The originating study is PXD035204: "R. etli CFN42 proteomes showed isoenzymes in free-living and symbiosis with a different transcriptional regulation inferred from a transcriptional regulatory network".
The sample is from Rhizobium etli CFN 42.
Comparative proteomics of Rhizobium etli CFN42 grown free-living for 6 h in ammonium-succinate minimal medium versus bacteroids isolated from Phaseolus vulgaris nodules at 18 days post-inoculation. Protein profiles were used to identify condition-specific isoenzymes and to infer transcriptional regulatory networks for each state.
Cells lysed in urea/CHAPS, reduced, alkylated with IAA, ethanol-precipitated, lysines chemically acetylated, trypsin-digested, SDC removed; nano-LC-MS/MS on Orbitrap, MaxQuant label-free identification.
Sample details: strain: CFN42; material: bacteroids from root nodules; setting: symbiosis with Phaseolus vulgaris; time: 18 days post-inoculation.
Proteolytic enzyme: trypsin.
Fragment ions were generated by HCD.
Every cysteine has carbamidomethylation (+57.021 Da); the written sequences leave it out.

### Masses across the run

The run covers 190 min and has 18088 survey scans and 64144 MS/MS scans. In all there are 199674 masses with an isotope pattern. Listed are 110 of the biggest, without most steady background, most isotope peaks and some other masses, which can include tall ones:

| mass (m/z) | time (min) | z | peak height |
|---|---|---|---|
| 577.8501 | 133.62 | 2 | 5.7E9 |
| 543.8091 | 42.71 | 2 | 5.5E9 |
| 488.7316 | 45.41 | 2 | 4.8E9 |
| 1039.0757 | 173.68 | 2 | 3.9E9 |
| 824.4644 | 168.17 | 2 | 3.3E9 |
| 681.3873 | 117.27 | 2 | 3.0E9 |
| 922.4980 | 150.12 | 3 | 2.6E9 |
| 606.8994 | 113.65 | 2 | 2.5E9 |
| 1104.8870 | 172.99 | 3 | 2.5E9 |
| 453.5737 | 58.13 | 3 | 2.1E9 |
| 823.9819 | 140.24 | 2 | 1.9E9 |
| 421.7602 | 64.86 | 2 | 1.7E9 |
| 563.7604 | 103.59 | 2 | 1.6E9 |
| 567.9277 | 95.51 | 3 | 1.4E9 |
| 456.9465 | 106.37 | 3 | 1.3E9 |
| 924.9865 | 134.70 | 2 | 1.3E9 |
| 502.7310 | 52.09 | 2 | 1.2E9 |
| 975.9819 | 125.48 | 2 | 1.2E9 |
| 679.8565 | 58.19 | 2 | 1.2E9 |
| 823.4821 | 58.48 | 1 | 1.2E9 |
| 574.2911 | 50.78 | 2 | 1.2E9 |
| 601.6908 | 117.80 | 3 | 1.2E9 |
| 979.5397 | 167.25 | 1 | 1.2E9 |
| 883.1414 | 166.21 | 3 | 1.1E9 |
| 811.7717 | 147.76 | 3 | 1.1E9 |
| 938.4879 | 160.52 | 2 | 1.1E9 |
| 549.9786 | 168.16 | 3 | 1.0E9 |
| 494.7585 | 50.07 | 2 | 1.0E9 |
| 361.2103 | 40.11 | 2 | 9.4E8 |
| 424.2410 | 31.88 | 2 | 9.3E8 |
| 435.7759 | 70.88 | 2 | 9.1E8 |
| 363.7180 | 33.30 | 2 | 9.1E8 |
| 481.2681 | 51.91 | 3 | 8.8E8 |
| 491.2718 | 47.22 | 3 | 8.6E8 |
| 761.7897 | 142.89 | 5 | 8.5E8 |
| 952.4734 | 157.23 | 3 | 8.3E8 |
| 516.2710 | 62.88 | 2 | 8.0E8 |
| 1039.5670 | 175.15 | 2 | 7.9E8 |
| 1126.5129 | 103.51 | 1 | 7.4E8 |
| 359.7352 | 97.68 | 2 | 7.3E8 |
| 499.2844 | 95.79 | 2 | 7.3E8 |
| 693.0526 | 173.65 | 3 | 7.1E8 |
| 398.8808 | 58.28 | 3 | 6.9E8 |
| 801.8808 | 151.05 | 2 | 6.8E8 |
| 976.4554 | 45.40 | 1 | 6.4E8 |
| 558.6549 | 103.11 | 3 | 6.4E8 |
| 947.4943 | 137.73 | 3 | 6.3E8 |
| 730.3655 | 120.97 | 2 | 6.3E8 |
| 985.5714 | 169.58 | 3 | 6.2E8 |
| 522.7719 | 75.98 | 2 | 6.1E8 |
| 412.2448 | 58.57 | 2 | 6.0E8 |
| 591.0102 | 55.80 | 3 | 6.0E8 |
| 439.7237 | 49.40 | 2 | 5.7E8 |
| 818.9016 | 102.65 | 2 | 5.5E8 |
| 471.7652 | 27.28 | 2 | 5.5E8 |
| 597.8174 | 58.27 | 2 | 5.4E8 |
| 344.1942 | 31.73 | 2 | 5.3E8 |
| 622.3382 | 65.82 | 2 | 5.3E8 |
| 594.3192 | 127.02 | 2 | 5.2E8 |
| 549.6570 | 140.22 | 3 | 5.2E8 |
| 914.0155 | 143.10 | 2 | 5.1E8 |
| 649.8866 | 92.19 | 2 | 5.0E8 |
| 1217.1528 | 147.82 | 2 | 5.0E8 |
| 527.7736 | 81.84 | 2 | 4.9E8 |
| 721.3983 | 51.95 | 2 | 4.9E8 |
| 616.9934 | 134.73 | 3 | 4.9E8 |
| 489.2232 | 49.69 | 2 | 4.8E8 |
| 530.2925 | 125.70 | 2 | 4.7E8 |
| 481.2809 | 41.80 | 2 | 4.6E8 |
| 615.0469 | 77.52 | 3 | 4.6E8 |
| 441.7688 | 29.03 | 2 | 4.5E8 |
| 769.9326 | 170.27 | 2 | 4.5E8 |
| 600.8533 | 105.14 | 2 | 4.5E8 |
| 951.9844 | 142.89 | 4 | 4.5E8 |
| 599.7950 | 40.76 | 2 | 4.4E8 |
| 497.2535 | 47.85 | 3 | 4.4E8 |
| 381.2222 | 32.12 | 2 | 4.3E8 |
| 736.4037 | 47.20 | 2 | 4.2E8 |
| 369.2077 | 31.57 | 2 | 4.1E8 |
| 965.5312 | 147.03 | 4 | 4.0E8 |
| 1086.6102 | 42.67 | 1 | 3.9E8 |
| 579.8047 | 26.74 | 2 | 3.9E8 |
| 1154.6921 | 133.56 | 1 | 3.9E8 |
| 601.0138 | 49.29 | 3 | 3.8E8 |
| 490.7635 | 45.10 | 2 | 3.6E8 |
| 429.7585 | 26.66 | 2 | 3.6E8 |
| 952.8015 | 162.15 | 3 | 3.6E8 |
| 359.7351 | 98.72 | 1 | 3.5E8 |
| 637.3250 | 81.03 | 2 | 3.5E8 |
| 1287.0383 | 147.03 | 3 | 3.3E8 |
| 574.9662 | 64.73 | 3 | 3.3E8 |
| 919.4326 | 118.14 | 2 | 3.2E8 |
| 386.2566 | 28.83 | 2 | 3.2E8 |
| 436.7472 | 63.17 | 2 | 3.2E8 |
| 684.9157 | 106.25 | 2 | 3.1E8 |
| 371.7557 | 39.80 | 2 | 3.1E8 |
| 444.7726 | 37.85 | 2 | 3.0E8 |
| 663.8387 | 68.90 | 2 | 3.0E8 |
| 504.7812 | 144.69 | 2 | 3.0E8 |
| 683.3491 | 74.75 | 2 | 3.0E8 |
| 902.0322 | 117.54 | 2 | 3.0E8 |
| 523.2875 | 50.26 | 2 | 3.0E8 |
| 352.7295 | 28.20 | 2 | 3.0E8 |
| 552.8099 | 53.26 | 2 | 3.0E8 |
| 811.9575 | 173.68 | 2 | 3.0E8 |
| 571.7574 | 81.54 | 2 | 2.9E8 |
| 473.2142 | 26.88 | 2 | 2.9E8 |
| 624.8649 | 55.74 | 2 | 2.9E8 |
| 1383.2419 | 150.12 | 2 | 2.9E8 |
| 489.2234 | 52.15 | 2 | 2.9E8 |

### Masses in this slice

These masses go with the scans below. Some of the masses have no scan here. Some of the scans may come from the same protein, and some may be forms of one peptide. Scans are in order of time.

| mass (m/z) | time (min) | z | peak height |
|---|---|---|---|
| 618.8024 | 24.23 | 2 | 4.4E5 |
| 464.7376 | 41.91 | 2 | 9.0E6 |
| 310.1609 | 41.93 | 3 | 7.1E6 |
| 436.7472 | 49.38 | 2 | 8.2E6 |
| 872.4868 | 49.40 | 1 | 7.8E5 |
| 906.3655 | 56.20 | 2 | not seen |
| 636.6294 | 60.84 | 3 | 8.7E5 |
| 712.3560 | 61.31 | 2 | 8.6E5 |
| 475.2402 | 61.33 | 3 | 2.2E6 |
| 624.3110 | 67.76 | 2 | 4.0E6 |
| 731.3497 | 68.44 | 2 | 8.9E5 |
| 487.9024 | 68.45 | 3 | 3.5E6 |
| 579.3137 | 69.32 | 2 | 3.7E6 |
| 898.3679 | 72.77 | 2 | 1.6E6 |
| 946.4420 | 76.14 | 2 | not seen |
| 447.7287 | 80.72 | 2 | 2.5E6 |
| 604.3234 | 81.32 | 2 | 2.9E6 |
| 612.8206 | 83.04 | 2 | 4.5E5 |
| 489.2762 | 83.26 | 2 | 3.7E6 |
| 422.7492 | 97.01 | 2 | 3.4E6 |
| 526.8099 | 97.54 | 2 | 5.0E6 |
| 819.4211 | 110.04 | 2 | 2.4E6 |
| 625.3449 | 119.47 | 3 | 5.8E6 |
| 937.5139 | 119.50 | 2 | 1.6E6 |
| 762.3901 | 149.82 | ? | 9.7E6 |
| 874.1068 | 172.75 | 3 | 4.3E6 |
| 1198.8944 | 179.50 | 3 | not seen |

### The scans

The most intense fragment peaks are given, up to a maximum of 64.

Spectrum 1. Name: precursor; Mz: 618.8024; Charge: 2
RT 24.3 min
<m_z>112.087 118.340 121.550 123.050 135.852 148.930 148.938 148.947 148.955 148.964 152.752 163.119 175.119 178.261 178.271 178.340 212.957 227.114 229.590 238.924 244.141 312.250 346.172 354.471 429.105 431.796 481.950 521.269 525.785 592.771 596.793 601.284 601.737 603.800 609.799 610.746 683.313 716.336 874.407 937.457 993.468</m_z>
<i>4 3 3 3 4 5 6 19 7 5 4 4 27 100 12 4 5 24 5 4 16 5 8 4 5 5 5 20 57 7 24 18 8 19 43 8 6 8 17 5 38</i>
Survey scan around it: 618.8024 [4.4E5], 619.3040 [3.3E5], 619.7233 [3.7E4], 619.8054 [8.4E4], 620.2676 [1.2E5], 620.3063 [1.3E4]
Best candidate: SRGGQTESASTR 0.75
From: GTPase HflX (hflX, Q2K8U5), if the peptide is right
Annotation:
112.09: immonium R-NH3
175.12: y1
227.11: b2-NH3
244.14: b2
346.17: y3-NH3
521.27: y5
609.80: prec-H2O 2+
716.34: b7
874.41: b9
993.47: y10

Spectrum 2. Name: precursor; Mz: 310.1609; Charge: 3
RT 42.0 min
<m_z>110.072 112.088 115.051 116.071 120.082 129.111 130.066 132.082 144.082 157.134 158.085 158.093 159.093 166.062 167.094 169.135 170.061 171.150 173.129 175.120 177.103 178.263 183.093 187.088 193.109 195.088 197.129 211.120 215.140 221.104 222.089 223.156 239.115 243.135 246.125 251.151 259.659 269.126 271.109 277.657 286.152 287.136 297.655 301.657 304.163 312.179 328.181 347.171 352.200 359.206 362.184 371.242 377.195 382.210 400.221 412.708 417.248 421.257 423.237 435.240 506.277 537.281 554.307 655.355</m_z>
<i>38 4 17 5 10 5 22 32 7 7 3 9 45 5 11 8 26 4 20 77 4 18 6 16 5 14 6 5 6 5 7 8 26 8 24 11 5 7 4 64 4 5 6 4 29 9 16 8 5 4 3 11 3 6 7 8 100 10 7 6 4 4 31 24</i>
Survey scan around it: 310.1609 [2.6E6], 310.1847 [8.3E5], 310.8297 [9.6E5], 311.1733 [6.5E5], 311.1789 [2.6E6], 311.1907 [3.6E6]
Best candidate: SWTHLER 0.99
From: GTPase HflX (hflX, Q2K8U5)
Annotation:
110.07: immonium H
112.09: immonium R-NH3
158.09: y1-NH3
159.09: immonium W
175.12: y1
211.12: internal TH-CO
215.14: internal LE-CO
221.10: internal TH-H2O
223.16: internal HL-CO
239.12: internal TH
243.14: internal LE
246.13: a2
251.15: internal HL
277.66: y4 2+
286.15: y2-H2O
287.14: y2-NH3
304.16: y2
328.18: y5 2+
347.17: a3
352.20: internal THL
400.22: y3-NH3
412.71: y6-NH3 2+
417.25: y3
537.28: y4-NH3
554.31: y4
655.36: y5

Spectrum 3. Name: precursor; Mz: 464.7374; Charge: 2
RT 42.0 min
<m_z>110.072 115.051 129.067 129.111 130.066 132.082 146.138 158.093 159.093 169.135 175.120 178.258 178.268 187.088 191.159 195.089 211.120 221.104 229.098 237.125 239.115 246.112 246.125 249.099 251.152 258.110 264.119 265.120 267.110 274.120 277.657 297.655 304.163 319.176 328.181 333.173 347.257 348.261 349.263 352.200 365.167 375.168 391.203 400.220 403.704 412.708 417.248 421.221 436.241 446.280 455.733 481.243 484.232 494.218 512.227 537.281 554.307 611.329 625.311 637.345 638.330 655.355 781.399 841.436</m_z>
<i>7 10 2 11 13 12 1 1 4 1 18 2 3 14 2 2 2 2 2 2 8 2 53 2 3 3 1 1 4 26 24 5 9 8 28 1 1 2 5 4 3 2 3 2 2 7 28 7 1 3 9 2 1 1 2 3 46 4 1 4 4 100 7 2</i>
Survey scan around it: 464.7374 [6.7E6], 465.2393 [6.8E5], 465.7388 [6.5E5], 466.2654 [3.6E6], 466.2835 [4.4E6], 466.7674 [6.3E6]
Same neutral mass as scan 2, at another charge and at about the same time. Recurring here: scan 2's y1, y2, y3, y4, y4 2+, y5 and y5 2+.
Best candidate: SWTHLER 0.99
From: GTPase HflX (hflX, Q2K8U5)
Annotation:
110.07: immonium H
158.09: y1-NH3
159.09: immonium W
175.12: y1
211.12: internal TH-CO
221.10: internal TH-H2O
239.12: internal TH
246.13: a2
251.15: internal HL
274.12: b2
277.66: y4 2+
304.16: y2
319.18: y5-H2O 2+
328.18: y5 2+
352.20: internal THL
375.17: b3
400.22: y3-NH3
412.71: y6-NH3 2+
417.25: y3
421.22: y6 2+
455.73: prec-H2O 2+
481.24: internal THLE
484.23: a4
494.22: b4-H2O
512.23: b4
537.28: y4-NH3
554.31: y4
625.31: b5
637.35: y5-H2O
638.33: y5-NH3
655.36: y5
841.44: y6

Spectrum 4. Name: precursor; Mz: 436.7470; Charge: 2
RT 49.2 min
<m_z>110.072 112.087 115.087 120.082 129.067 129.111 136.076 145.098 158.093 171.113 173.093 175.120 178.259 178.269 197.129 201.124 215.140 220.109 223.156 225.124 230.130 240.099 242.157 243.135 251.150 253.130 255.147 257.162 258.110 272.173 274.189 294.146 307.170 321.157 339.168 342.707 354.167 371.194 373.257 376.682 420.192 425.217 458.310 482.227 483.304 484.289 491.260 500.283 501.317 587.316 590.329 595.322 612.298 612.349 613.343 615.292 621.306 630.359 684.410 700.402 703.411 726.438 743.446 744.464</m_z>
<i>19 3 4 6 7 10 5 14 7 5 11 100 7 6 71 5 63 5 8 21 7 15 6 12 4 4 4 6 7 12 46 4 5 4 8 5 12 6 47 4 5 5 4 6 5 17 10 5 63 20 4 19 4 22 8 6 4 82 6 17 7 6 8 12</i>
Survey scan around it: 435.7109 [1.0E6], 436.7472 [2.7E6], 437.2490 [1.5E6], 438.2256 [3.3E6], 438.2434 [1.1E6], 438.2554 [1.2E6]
Best candidate: ELEQVVR 0.99
From: GTPase HflX (hflX, Q2K8U5)
Annotation:
112.09: immonium R-NH3
158.09: y1-NH3
175.12: y1
215.14: a2
225.12: b2-H2O
240.10: internal EQ-H2O
243.14: b2
257.16: y2-NH3
258.11: internal EQ
274.19: y2
307.17: y5-NH3 2+
354.17: b3-H2O
371.19: internal LEQ
373.26: y3
482.23: b4-H2O
483.30: y4-H2O
484.29: y4-NH3
501.32: y4
612.35: y5-H2O
630.36: y5
743.45: y6

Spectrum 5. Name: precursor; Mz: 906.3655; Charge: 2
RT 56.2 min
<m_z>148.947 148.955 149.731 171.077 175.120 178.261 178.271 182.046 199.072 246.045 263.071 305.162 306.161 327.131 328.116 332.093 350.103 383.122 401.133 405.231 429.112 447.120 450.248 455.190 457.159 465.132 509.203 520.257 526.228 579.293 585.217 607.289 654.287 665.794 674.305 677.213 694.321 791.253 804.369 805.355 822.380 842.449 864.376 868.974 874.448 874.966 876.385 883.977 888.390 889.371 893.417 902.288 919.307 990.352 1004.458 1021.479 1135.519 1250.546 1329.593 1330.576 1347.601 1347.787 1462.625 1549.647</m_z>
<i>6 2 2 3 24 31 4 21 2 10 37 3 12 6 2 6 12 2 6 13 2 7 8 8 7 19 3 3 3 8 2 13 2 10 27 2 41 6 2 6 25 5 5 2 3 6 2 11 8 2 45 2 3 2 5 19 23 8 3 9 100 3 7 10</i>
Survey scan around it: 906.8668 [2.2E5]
Best candidate: DM(ox)SDPDNQAQSSDVMR 0.99
From: GTPase HflX (hflX, Q2K8U5)
Annotation:
175.12: y1
199.07: b2-CH4SO
263.07: b2
306.16: y2
327.13: internal PDN
328.12: internal DPD
332.09: b3-H2O
350.10: b3
401.13: b4-CH4SO
405.23: y3
447.12: b4-H2O
455.19: internal PDNQ
465.13: b4
520.26: y4
526.23: internal PDNQA
607.29: y5
654.29: internal PDNQAQ
665.79: y12-NH3 2+
674.31: y12 2+
677.21: b6
694.32: y6
791.25: b7
804.37: y7-H2O
805.36: y7-NH3
822.38: y7
876.39: y8-NH3
893.42: y8
902.29: b8-NH3
919.31: b8
990.35: b9
1004.46: y9-NH3
1021.48: y9
1135.52: y10
1250.55: y11
1329.59: y12-H2O
1330.58: y12-NH3
1347.60: y12
1462.63: y13
1549.65: y14

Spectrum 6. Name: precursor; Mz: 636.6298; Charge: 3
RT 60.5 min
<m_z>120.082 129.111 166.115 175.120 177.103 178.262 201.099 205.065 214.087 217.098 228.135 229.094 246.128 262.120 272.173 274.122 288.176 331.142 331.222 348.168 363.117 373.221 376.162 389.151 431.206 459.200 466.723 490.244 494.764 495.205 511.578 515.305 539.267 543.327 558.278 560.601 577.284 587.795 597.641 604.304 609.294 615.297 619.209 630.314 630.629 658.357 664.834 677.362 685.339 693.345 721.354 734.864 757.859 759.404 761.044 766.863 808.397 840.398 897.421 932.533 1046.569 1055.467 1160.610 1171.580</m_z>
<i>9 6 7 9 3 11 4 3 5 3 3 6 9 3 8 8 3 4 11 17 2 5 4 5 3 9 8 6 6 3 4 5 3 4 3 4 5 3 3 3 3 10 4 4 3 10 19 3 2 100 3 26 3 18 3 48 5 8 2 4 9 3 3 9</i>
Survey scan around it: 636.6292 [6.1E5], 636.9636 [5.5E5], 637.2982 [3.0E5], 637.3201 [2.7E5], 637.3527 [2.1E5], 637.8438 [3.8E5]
Best candidate: GGGGFM(ox)GGPGETQIEADRR 0.99
From: GTPase HflX (hflX, Q2K8U5)
Annotation:
120.08: immonium F
166.12: y2 2+
175.12: y1
201.10: a4
205.07: internal M(ox)G
229.09: b4
262.12: internal GGF
331.22: y2
348.17: a5
376.16: b5
459.20: b6-CH4SO
494.76: y8 2+
587.80: y10 2+
615.30: prec-CH4SO 3+
630.63: prec-H2O 3+
664.83: y12 2+
693.35: y13 2+
734.86: y14-CH4SO 2+
757.86: y14-H2O 2+
766.86: y14 2+
808.40: y15-CH4SO 2+
840.40: y15 2+
897.42: y17 2+

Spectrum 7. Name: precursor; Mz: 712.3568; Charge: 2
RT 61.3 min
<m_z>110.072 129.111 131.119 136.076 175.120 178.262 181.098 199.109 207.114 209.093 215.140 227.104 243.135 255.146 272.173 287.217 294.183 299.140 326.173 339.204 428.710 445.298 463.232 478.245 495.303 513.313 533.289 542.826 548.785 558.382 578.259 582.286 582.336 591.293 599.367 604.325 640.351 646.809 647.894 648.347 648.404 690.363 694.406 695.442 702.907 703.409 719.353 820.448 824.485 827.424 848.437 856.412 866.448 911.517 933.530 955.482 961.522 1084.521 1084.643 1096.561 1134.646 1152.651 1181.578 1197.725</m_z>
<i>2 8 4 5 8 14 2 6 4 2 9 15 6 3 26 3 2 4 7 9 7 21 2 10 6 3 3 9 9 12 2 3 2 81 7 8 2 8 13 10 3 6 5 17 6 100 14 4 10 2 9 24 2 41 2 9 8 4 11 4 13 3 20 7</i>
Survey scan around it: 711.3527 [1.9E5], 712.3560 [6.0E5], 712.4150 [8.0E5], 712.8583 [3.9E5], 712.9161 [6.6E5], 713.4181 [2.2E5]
Best candidate: LEPEVHDAMVQR 0.99
From: GTPase HflX (hflX, Q2K8U5)
Annotation:
110.07: immonium H
175.12: y1
215.14: a2
243.14: b2
326.17: internal PEV
428.71: y7 2+
463.23: internal PEVH
478.25: y8 2+
533.29: y4
578.26: internal PEVHD
582.29: y10-H2O 2+
591.29: y10 2+
604.33: y5
646.81: y11-H2O 2+
719.35: y6
856.41: y7
955.48: y8
1084.52: y9
1181.58: y10

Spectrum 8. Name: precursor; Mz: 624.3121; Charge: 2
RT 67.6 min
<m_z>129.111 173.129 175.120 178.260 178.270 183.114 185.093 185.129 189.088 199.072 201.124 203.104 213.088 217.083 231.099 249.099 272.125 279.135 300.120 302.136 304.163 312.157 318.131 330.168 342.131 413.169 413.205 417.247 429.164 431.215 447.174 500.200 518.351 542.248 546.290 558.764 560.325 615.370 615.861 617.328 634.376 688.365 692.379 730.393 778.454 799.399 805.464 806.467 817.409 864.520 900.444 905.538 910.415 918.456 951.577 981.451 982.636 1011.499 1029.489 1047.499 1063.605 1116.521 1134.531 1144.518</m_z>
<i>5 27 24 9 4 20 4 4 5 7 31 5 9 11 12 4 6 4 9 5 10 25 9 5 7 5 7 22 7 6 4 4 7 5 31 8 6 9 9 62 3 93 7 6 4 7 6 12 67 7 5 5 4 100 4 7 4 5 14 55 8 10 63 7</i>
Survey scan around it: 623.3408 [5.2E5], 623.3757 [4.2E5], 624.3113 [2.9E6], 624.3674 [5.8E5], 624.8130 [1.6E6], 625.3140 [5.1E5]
Best candidate: LSETEAAELER 0.99
From: GTPase HflX (hflX, Q2K8U5)
Annotation:
173.13: a2
175.12: y1
183.11: b2-H2O
189.09: internal SE-CO
199.07: internal SE-H2O
201.12: b2
203.10: internal ET-CO
213.09: internal ET-H2O
217.08: internal SE
231.10: internal ET
272.13: internal EAA
300.12: internal SET-H2O
302.14: internal TEA
304.16: y2
312.16: b3-H2O
318.13: internal SET
330.17: b3
413.21: b4-H2O
417.25: y3
431.22: b4
447.17: internal SETE
542.25: b5-H2O
546.29: y4
558.76: y10-H2O 2+
617.33: y5
688.37: y6
799.40: y7-H2O
817.41: y7
900.44: y8-H2O
918.46: y8
1029.49: y9-H2O
1047.50: y9
1116.52: y10-H2O
1134.53: y10

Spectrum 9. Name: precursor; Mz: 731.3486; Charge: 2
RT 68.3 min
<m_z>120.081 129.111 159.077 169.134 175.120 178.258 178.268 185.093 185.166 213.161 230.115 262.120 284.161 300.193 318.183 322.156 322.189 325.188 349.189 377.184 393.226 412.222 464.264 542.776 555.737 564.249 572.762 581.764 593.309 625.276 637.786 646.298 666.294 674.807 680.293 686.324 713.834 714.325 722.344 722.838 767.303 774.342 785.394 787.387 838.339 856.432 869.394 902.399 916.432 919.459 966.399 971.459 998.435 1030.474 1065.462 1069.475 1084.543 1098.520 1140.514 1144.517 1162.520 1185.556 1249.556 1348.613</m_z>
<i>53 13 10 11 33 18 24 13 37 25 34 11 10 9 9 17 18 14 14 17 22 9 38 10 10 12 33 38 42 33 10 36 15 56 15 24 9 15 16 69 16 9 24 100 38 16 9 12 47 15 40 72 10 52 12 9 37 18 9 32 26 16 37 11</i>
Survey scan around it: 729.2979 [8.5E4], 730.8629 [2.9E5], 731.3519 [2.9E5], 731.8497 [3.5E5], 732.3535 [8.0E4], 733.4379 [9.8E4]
Best candidate: LGFNNEGHEAAFR 0.99
From: Dihydroorotate dehydrogenase (quinone) (pyrD, Q2KCS8)
Annotation:
120.08: immonium F
175.12: y1
262.12: internal FN
318.18: b3
322.19: y2
393.23: y3
464.26: y4
564.25: y10-NH3 2+
572.76: y10 2+
593.31: y5
637.79: y11-NH3 2+
646.30: y11 2+
666.29: y12-NH3 2+
674.81: y12 2+
714.33: b7-H2O
722.34: prec-H2O 2+
722.84: prec-NH3 2+
787.39: y7
869.39: b8
916.43: y8
998.44: b9
1030.47: y9
1069.48: b10
1140.51: b11
1144.52: y10
1348.61: y12
Looks chimeric with: SAAFLDAVSGTHER [z=2] - b2 159.08, b3 230.12, b4 377.18, y6 686.32, y7 785.39, y8 856.43, b10 919.46, y9 971.46, y10 1084.54

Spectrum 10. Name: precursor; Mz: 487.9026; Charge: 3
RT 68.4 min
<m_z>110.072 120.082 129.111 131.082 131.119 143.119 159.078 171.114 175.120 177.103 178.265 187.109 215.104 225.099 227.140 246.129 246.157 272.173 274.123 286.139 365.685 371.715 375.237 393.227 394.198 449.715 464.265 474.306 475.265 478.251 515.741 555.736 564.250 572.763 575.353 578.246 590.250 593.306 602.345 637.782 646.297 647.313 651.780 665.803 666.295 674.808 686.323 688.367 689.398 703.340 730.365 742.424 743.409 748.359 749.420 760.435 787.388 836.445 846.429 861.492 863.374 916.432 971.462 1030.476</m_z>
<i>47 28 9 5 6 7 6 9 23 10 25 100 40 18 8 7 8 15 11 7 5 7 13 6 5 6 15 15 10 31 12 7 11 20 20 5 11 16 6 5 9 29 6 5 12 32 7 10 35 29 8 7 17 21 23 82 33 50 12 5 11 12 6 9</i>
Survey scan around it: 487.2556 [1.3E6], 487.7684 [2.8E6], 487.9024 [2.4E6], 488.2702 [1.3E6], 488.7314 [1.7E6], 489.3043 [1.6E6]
Same neutral mass as scan 9, at another charge and at about the same time. Shared peaks include that scan's y4, y5, y7, y8, y9, y10 2+, y11 2+ and y12 2+.
Best candidate: LGFNNEGHEAAFR 0.99
From: Dihydroorotate dehydrogenase (quinone) (pyrD, Q2KCS8)
Annotation:
110.07: immonium H
120.08: immonium F
143.12: a2
171.11: b2
175.12: y1
365.69: y6 2+
393.23: y3
394.20: y7 2+
449.72: y8-H2O 2+
464.27: y4
515.74: y9 2+
564.25: y10-NH3 2+
572.76: y10 2+
593.31: y5
637.78: y11-NH3 2+
646.30: y11 2+
665.80: y12-H2O 2+
666.30: y12-NH3 2+
674.81: y12 2+
730.37: y6
787.39: y7
916.43: y8
1030.48: y9
Looks chimeric with: DVANTVSLR [z=2] - b2 215.10, b3 286.14, y3 375.24, y4 474.31, y5 575.35, y6 689.40, y7 760.44

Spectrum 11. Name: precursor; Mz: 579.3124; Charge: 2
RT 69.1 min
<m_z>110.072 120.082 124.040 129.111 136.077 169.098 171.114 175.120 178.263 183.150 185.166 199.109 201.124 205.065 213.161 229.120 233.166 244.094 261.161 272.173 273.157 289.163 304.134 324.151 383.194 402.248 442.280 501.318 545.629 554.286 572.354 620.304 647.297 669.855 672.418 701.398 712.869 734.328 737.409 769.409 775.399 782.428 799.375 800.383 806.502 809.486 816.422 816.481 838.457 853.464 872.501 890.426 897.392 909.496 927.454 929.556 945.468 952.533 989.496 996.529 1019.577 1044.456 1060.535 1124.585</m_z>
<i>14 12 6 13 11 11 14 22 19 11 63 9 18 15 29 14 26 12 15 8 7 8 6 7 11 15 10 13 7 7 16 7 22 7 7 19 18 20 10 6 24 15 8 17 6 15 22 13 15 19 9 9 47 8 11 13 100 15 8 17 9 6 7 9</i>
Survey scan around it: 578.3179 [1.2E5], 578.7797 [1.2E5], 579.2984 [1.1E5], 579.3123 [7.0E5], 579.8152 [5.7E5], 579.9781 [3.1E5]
Best candidate: LVEDEAVINR 0.99
From: Dihydroorotate dehydrogenase (quinone) (pyrD, Q2KCS8)
Annotation:
175.12: y1
185.17: a2
213.16: b2
289.16: y2
402.25: y3
501.32: y4
572.35: y5
701.40: y6
816.42: y7
927.45: y8-H2O
945.47: y8

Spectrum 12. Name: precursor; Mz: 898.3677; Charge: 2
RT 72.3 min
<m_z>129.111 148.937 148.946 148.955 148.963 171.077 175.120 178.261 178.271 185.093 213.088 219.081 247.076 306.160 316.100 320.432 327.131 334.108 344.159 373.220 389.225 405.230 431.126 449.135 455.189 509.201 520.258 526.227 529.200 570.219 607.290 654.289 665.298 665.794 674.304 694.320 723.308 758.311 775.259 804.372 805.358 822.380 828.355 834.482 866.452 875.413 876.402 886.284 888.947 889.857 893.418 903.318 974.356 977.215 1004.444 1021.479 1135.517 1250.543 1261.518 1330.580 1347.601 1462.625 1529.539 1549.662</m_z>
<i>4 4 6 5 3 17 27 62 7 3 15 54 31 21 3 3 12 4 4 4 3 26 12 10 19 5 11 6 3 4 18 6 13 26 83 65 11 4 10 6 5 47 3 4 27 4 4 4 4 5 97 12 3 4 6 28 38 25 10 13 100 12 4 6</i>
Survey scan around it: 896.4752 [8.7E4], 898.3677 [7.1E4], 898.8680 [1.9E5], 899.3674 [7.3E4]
Relative to scan 5, the neutral mass is about 16.00 Da lighter. Shared peaks include scan 5's y8, y9, y10, y11, y12, y12 2+, y13 and y14. Moved by the same mass: that scan's b2 to 247.08, b3 to 334.11, b4 to 449.14, b7 to 775.26, b8 to 903.32.
Best candidate: DMSDPDNQAQSSDVMR 0.99
From: GTPase HflX (hflX, Q2K8U5)
Annotation:
175.12: y1
185.09: internal DP-CO
213.09: internal DP
219.08: a2
247.08: b2
306.16: y2
316.10: b3-H2O
327.13: internal PDN
334.11: b3
405.23: y3
431.13: b4-H2O
449.14: b4
455.19: internal PDNQ
520.26: y4
526.23: internal PDNQA
607.29: y5
654.29: internal PDNQAQ
665.30: y12-H2O 2+
665.79: y12-NH3 2+
674.30: y12 2+
694.32: y6
723.31: y13-NH3 2+
775.26: b7
804.37: y7-H2O
805.36: y7-NH3
822.38: y7
875.41: y8-H2O
886.28: b8-NH3
889.86: prec-NH3 2+
893.42: y8
903.32: b8
974.36: b9
1004.44: y9-NH3
1021.48: y9
1135.52: y10
1250.54: y11
1330.58: y12-NH3
1347.60: y12
1462.63: y13
1549.66: y14

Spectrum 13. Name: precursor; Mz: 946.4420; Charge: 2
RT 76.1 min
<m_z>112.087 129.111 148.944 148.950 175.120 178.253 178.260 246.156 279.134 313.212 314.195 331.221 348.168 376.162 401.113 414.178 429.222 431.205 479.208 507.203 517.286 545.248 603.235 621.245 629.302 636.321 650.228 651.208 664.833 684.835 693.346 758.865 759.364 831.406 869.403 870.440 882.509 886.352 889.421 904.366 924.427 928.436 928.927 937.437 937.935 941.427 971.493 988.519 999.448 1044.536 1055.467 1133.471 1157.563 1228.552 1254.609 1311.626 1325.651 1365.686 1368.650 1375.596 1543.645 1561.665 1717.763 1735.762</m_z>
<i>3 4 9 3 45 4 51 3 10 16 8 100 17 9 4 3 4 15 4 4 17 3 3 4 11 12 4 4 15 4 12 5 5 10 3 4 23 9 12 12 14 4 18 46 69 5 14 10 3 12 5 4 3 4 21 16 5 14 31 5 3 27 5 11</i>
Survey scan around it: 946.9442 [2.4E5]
Compared with scan 6, this peptide measures about 16.00 Da lighter. Recurring here: scan 6's b5, y1, y2, y12 2+ and y13 2+. Shifted by that mass, divided by the ion's charge: that scan's y14 2+ to 758.87, y17 2+ to 889.42.
Best candidate: GGGGFMGGPGETQIEADRR 0.99
From: GTPase HflX (hflX, Q2K8U5)
Annotation:
112.09: immonium R-NH3
175.12: y1
313.21: y2-H2O
314.20: y2-NH3
331.22: y2
348.17: a5
376.16: b5
429.22: y3-NH3
479.21: a6
507.20: b6
517.29: y4
603.24: b8-H2O
621.25: b8
629.30: y5-NH3
636.32: y11 2+
664.83: y12 2+
684.84: y13-NH3 2+
693.35: y13 2+
758.87: y14 2+
759.36: y14 2+ 13C
870.44: y7-NH3
886.35: b11-H2O
889.42: y17 2+
904.37: b11
937.44: prec-H2O 2+
937.94: prec-NH3 2+
971.49: y8-NH3
988.52: y8
1133.47: b13
1157.56: y10-NH3
1228.55: b14-H2O
1254.61: y11-NH3
1311.63: y12-NH3
1368.65: y13-NH3
1375.60: b15
1543.65: b17-H2O
1561.67: b17
1717.76: b18

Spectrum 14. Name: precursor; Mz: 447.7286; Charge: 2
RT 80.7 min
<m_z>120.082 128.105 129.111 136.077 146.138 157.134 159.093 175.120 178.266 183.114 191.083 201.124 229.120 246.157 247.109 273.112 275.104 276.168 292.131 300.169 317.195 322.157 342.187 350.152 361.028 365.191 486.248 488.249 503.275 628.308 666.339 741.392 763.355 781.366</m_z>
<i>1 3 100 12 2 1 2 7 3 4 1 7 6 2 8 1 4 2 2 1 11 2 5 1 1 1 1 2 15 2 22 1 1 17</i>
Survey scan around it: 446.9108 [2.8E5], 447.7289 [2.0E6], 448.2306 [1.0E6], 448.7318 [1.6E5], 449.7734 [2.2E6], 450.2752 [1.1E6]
Best candidate: LDYWAAR 0.99
From: Dihydroorotate dehydrogenase (quinone) (pyrD, Q2KCS8)
Annotation:
136.08: immonium Y
159.09: immonium W
175.12: y1
201.12: a2
229.12: b2
246.16: y2
300.17: y3-NH3
317.20: y3
322.16: internal YW-CO
350.15: internal YW
486.25: y4-NH3
503.28: y4
666.34: y5
763.36: y6-H2O
781.37: y6

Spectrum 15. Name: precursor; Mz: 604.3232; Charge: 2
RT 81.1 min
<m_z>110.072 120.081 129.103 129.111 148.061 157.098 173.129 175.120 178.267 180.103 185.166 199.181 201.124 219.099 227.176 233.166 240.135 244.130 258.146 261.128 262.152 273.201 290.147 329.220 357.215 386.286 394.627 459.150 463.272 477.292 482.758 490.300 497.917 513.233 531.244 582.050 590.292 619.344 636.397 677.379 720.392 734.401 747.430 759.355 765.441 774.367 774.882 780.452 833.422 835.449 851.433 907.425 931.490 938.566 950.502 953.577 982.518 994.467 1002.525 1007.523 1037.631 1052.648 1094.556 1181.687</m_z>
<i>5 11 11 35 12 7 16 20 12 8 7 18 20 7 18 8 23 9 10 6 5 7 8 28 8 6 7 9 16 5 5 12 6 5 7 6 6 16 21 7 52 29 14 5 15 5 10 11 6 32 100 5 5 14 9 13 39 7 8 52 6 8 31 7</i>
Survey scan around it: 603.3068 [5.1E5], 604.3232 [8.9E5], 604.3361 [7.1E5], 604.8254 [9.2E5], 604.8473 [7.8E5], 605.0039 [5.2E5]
Best candidate: LSGVMTETTIR 0.99
From: GTPase HflX (hflX, Q2K8U5)
Annotation:
173.13: a2
175.12: y1
201.12: b2
240.14: b3-H2O
244.13: internal SGV
258.15: b3
329.22: a4
357.22: b4
490.30: y4
619.34: y5
720.39: y6
833.42: y7-H2O
851.43: y7
950.50: y8
1007.52: y9
1094.56: y10

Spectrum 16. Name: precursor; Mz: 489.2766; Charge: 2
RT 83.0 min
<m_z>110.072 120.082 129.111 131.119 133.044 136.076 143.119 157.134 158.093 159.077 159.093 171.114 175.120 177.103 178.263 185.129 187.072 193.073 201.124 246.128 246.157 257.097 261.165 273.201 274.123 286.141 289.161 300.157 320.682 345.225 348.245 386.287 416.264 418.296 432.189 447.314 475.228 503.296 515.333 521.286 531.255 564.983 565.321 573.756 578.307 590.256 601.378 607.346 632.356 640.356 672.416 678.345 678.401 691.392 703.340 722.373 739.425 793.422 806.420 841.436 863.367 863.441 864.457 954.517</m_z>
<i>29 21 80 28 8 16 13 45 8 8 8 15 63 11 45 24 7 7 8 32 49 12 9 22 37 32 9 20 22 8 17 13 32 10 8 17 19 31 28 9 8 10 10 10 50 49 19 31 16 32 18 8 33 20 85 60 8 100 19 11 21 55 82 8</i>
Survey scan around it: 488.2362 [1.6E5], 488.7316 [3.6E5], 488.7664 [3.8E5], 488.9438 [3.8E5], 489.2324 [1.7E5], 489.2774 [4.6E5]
Best candidate: IADYVAGIR 0.99
From: Dihydroorotate dehydrogenase (quinone) (pyrD, Q2KCS8)
Annotation:
136.08: immonium Y
157.13: a2
158.09: y1-NH3
175.12: y1
185.13: b2
300.16: b3
345.23: y3
416.26: y4
515.33: y5
678.40: y6
793.42: y7
864.46: y8

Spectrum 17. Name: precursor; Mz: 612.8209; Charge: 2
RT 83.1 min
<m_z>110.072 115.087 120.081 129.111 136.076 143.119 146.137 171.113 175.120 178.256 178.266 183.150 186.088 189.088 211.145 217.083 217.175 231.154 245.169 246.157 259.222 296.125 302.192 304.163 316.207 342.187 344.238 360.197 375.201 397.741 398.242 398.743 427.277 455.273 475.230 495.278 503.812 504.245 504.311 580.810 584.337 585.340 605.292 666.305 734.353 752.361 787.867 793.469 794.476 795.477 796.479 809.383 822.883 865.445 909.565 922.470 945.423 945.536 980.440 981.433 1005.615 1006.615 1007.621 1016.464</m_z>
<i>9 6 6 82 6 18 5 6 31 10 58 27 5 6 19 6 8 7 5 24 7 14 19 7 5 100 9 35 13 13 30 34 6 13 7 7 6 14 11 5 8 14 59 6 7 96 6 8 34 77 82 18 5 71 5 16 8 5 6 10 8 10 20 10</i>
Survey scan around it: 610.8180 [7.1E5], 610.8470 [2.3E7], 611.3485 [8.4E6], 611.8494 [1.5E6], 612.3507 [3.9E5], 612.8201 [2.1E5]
Best candidate: no confident match

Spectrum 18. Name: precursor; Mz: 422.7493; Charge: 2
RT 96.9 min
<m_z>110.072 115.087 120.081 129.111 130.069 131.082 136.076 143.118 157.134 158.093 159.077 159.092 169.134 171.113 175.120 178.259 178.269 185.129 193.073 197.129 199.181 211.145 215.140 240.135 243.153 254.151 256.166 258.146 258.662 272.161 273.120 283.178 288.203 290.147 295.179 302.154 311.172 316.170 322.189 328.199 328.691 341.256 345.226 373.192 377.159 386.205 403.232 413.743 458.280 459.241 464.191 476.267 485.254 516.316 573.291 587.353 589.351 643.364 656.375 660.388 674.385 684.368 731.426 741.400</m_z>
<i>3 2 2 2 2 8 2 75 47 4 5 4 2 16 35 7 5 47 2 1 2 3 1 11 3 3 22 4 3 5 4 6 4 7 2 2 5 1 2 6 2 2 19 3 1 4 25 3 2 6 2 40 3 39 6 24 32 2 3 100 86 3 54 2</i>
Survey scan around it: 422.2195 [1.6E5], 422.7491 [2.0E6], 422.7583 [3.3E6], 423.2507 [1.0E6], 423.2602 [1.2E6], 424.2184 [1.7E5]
Best candidate: GLSALLDR 0.99
From: Dihydroorotate dehydrogenase (quinone) (pyrD, Q2KCS8)
Annotation:
131.08: internal SA-CO
143.12: a2
157.13: internal AL-CO
158.09: y1-NH3
159.08: internal SA
171.11: b2
175.12: y1
185.13: internal AL
240.14: b3-H2O
254.15: internal LSA-H2O
258.15: b3
258.66: y4 2+
272.16: internal LSA
273.12: y2-NH3
290.15: y2
311.17: b4-H2O
328.69: y6-H2O 2+
386.21: y3-NH3
403.23: y3
413.74: prec-H2O 2+
516.32: y4
587.35: y5
656.38: y6-H2O
674.39: y6

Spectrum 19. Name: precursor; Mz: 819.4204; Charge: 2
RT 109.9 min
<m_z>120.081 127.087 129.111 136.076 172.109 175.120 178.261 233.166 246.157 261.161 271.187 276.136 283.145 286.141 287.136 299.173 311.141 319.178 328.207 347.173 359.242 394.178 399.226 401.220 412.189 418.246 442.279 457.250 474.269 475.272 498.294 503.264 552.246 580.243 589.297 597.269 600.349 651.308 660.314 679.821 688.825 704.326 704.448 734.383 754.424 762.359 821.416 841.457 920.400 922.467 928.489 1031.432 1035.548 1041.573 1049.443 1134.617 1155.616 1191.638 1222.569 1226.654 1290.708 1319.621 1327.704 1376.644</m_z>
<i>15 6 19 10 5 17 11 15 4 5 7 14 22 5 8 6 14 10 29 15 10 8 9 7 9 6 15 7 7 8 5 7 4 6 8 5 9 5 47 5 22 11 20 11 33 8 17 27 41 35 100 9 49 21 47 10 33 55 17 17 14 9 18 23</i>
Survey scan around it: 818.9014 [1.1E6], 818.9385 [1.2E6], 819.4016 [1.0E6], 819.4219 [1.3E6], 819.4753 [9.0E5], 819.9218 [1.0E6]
Best candidate: YFTANISSPNTPGLR 0.99
From: Dihydroorotate dehydrogenase (quinone) (pyrD, Q2KCS8)
Annotation:
120.08: immonium F
136.08: immonium Y
175.12: y1
283.15: a2
287.14: internal TAN
299.17: internal ANI
311.14: b2
394.18: b3-H2O
412.19: b3
442.28: y4
580.24: b5-NH3
597.27: b5
754.42: y7
841.46: y8
928.49: y9
1041.57: y10
1155.62: y11
1226.65: y12
1327.70: y13
Looks chimeric with: FAGAVGVLTSGSSGAVTR [z=2] - b3 276.14, b4 347.17, b6 503.26, y8 734.38, y9 821.42, y10 922.47, y11 1035.55, y12 1134.62, y13 1191.64, y14 1290.71

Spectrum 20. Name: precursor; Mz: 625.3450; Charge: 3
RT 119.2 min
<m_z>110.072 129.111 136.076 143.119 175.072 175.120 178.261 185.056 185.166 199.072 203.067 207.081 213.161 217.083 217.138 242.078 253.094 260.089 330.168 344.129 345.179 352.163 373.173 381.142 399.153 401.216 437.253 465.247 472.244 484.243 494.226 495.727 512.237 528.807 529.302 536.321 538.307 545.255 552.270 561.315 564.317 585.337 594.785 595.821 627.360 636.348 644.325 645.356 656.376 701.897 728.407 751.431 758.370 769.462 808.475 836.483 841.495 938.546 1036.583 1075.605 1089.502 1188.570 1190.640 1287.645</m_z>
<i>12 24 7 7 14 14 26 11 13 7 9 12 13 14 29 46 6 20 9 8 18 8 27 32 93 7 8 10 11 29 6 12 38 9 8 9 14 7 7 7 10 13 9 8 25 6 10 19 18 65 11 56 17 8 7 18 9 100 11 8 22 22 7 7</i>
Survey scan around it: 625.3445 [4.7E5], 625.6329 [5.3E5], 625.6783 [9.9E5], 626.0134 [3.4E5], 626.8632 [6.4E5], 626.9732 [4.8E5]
Best candidate: DSGLVIVDHPLTPVQQR 0.99
From: GTPase HflX (hflX, Q2K8U5)
Annotation:
110.07: immonium H
175.07: a2
175.12: y1
185.06: b2-H2O
185.17: internal LV-CO
203.07: b2
213.16: internal LV
242.08: b3-H2O
253.09: internal DH
260.09: b3
345.18: a4
352.16: internal VDH
373.17: b4
465.25: internal IVDH
472.24: b5
529.30: y9-H2O 2+
538.31: y9 2+
595.82: y10 2+
627.36: y5
636.35: y11-H2O 2+
645.36: y11 2+
701.90: y12 2+
728.41: y6
751.43: y13 2+
836.48: y15 2+
841.50: y7
938.55: y8
1075.61: y9
1190.64: y10
Looks chimeric with: DPHHPYTAALLAALPER [z=3] - y3 401.22, y5 585.34, y6 656.38, y7 769.46

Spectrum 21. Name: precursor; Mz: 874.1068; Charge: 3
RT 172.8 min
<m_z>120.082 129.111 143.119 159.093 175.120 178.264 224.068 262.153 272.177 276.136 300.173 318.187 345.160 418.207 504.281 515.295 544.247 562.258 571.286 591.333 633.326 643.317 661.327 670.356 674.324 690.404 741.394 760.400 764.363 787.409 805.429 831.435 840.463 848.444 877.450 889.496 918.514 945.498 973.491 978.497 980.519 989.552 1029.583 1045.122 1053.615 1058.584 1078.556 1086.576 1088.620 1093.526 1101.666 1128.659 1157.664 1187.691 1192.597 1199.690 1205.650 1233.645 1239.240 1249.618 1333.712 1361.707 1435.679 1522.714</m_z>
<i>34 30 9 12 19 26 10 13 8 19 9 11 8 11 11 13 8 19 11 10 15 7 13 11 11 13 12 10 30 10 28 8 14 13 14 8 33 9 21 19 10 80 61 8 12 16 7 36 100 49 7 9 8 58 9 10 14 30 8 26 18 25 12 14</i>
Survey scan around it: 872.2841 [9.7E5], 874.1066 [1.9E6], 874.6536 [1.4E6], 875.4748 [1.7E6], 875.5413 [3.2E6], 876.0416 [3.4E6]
Best candidate: AAGASNVVAVSAVSGEGVDTLMEEISR as its M+1 isotope 0.99
From: GTPase HflX (hflX, Q2K8U5)
Annotation:
175.12: y1
262.15: y2
504.28: y4
571.29: b7
633.33: y5
670.36: b8
741.39: b9
764.36: y6
840.46: b10
877.45: y7
978.50: y8
980.52: b12-H2O
1093.53: y9
1192.60: y10
1249.62: y11
1435.68: y13
1522.71: y14

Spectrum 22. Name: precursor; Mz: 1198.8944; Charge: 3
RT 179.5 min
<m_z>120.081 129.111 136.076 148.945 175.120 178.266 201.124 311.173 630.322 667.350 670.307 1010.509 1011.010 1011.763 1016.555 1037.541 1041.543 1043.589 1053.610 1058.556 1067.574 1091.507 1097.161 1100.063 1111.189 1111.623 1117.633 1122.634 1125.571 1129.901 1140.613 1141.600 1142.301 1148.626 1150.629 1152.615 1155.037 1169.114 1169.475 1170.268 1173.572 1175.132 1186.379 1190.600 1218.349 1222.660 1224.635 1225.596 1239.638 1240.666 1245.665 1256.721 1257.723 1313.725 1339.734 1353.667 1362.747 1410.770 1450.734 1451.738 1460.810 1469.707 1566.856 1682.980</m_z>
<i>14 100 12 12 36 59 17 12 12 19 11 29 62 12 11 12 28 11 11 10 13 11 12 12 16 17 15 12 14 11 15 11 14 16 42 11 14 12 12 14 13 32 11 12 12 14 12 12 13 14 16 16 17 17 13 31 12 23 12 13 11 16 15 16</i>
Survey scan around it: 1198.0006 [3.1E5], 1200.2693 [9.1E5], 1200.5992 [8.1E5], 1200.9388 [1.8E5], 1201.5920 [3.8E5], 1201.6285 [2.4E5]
Best candidate: no confident match

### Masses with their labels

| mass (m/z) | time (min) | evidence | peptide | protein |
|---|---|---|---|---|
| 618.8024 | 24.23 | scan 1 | SRGGQTESASTR (uncertain) | hflX, if the peptide is right |
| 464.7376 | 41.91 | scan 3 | SWTHLER | hflX |
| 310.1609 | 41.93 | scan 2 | SWTHLER | hflX |
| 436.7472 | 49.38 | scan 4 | ELEQVVR | hflX |
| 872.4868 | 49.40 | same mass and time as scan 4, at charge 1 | ELEQVVR | hflX |
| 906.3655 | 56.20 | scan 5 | DM(ox)SDPDNQAQSSDVMR | hflX |
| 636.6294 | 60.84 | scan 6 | GGGGFM(ox)GGPGETQIEADRR | hflX |
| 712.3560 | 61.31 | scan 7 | LEPEVHDAMVQR | hflX |
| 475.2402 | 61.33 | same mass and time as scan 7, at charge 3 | LEPEVHDAMVQR | hflX |
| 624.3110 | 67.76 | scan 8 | LSETEAAELER | hflX |
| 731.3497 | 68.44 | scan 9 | LGFNNEGHEAAFR | pyrD |
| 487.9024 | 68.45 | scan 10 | LGFNNEGHEAAFR | pyrD |
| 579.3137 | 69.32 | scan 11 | LVEDEAVINR | pyrD |
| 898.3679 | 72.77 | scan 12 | DMSDPDNQAQSSDVMR | hflX |
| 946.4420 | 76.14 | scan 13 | GGGGFMGGPGETQIEADRR | hflX |
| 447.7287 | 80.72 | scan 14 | LDYWAAR | pyrD |
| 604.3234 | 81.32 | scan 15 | LSGVMTETTIR | hflX |
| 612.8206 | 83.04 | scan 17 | unknown | - |
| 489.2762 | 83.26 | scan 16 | IADYVAGIR | pyrD |
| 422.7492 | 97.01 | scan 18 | GLSALLDR | pyrD |
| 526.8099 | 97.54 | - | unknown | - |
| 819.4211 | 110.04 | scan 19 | YFTANISSPNTPGLR | pyrD |
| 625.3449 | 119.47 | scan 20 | DSGLVIVDHPLTPVQQR | hflX |
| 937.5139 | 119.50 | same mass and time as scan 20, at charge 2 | DSGLVIVDHPLTPVQQR | hflX |
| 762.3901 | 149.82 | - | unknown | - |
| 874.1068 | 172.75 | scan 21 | AAGASNVVAVSAVSGEGVDTLMEEISR as its M+1 isotope | hflX |
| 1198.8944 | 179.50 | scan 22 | unknown | - |

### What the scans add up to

- Scans 2, 3, 4, 5, 6, 7, 8, 12, 13, 15, 20 and 21: 9 peptides of GTPase HflX (hflX, Q2K8U5). These scans cover residues 78-94, 143-149, 152-170, 182-188, 290-305, 331-369, 371-381 and 416-426 of its 441 residues. Scan 1 may belong here too.
- Scans 9, 10, 11, 14, 16, 18 and 19: 6 peptides of Dihydroorotate dehydrogenase (quinone) (pyrD, Q2KCS8). These scans cover residues 103-125, 150-158, 166-180, 333-340 and 354-360 of its 362 residues.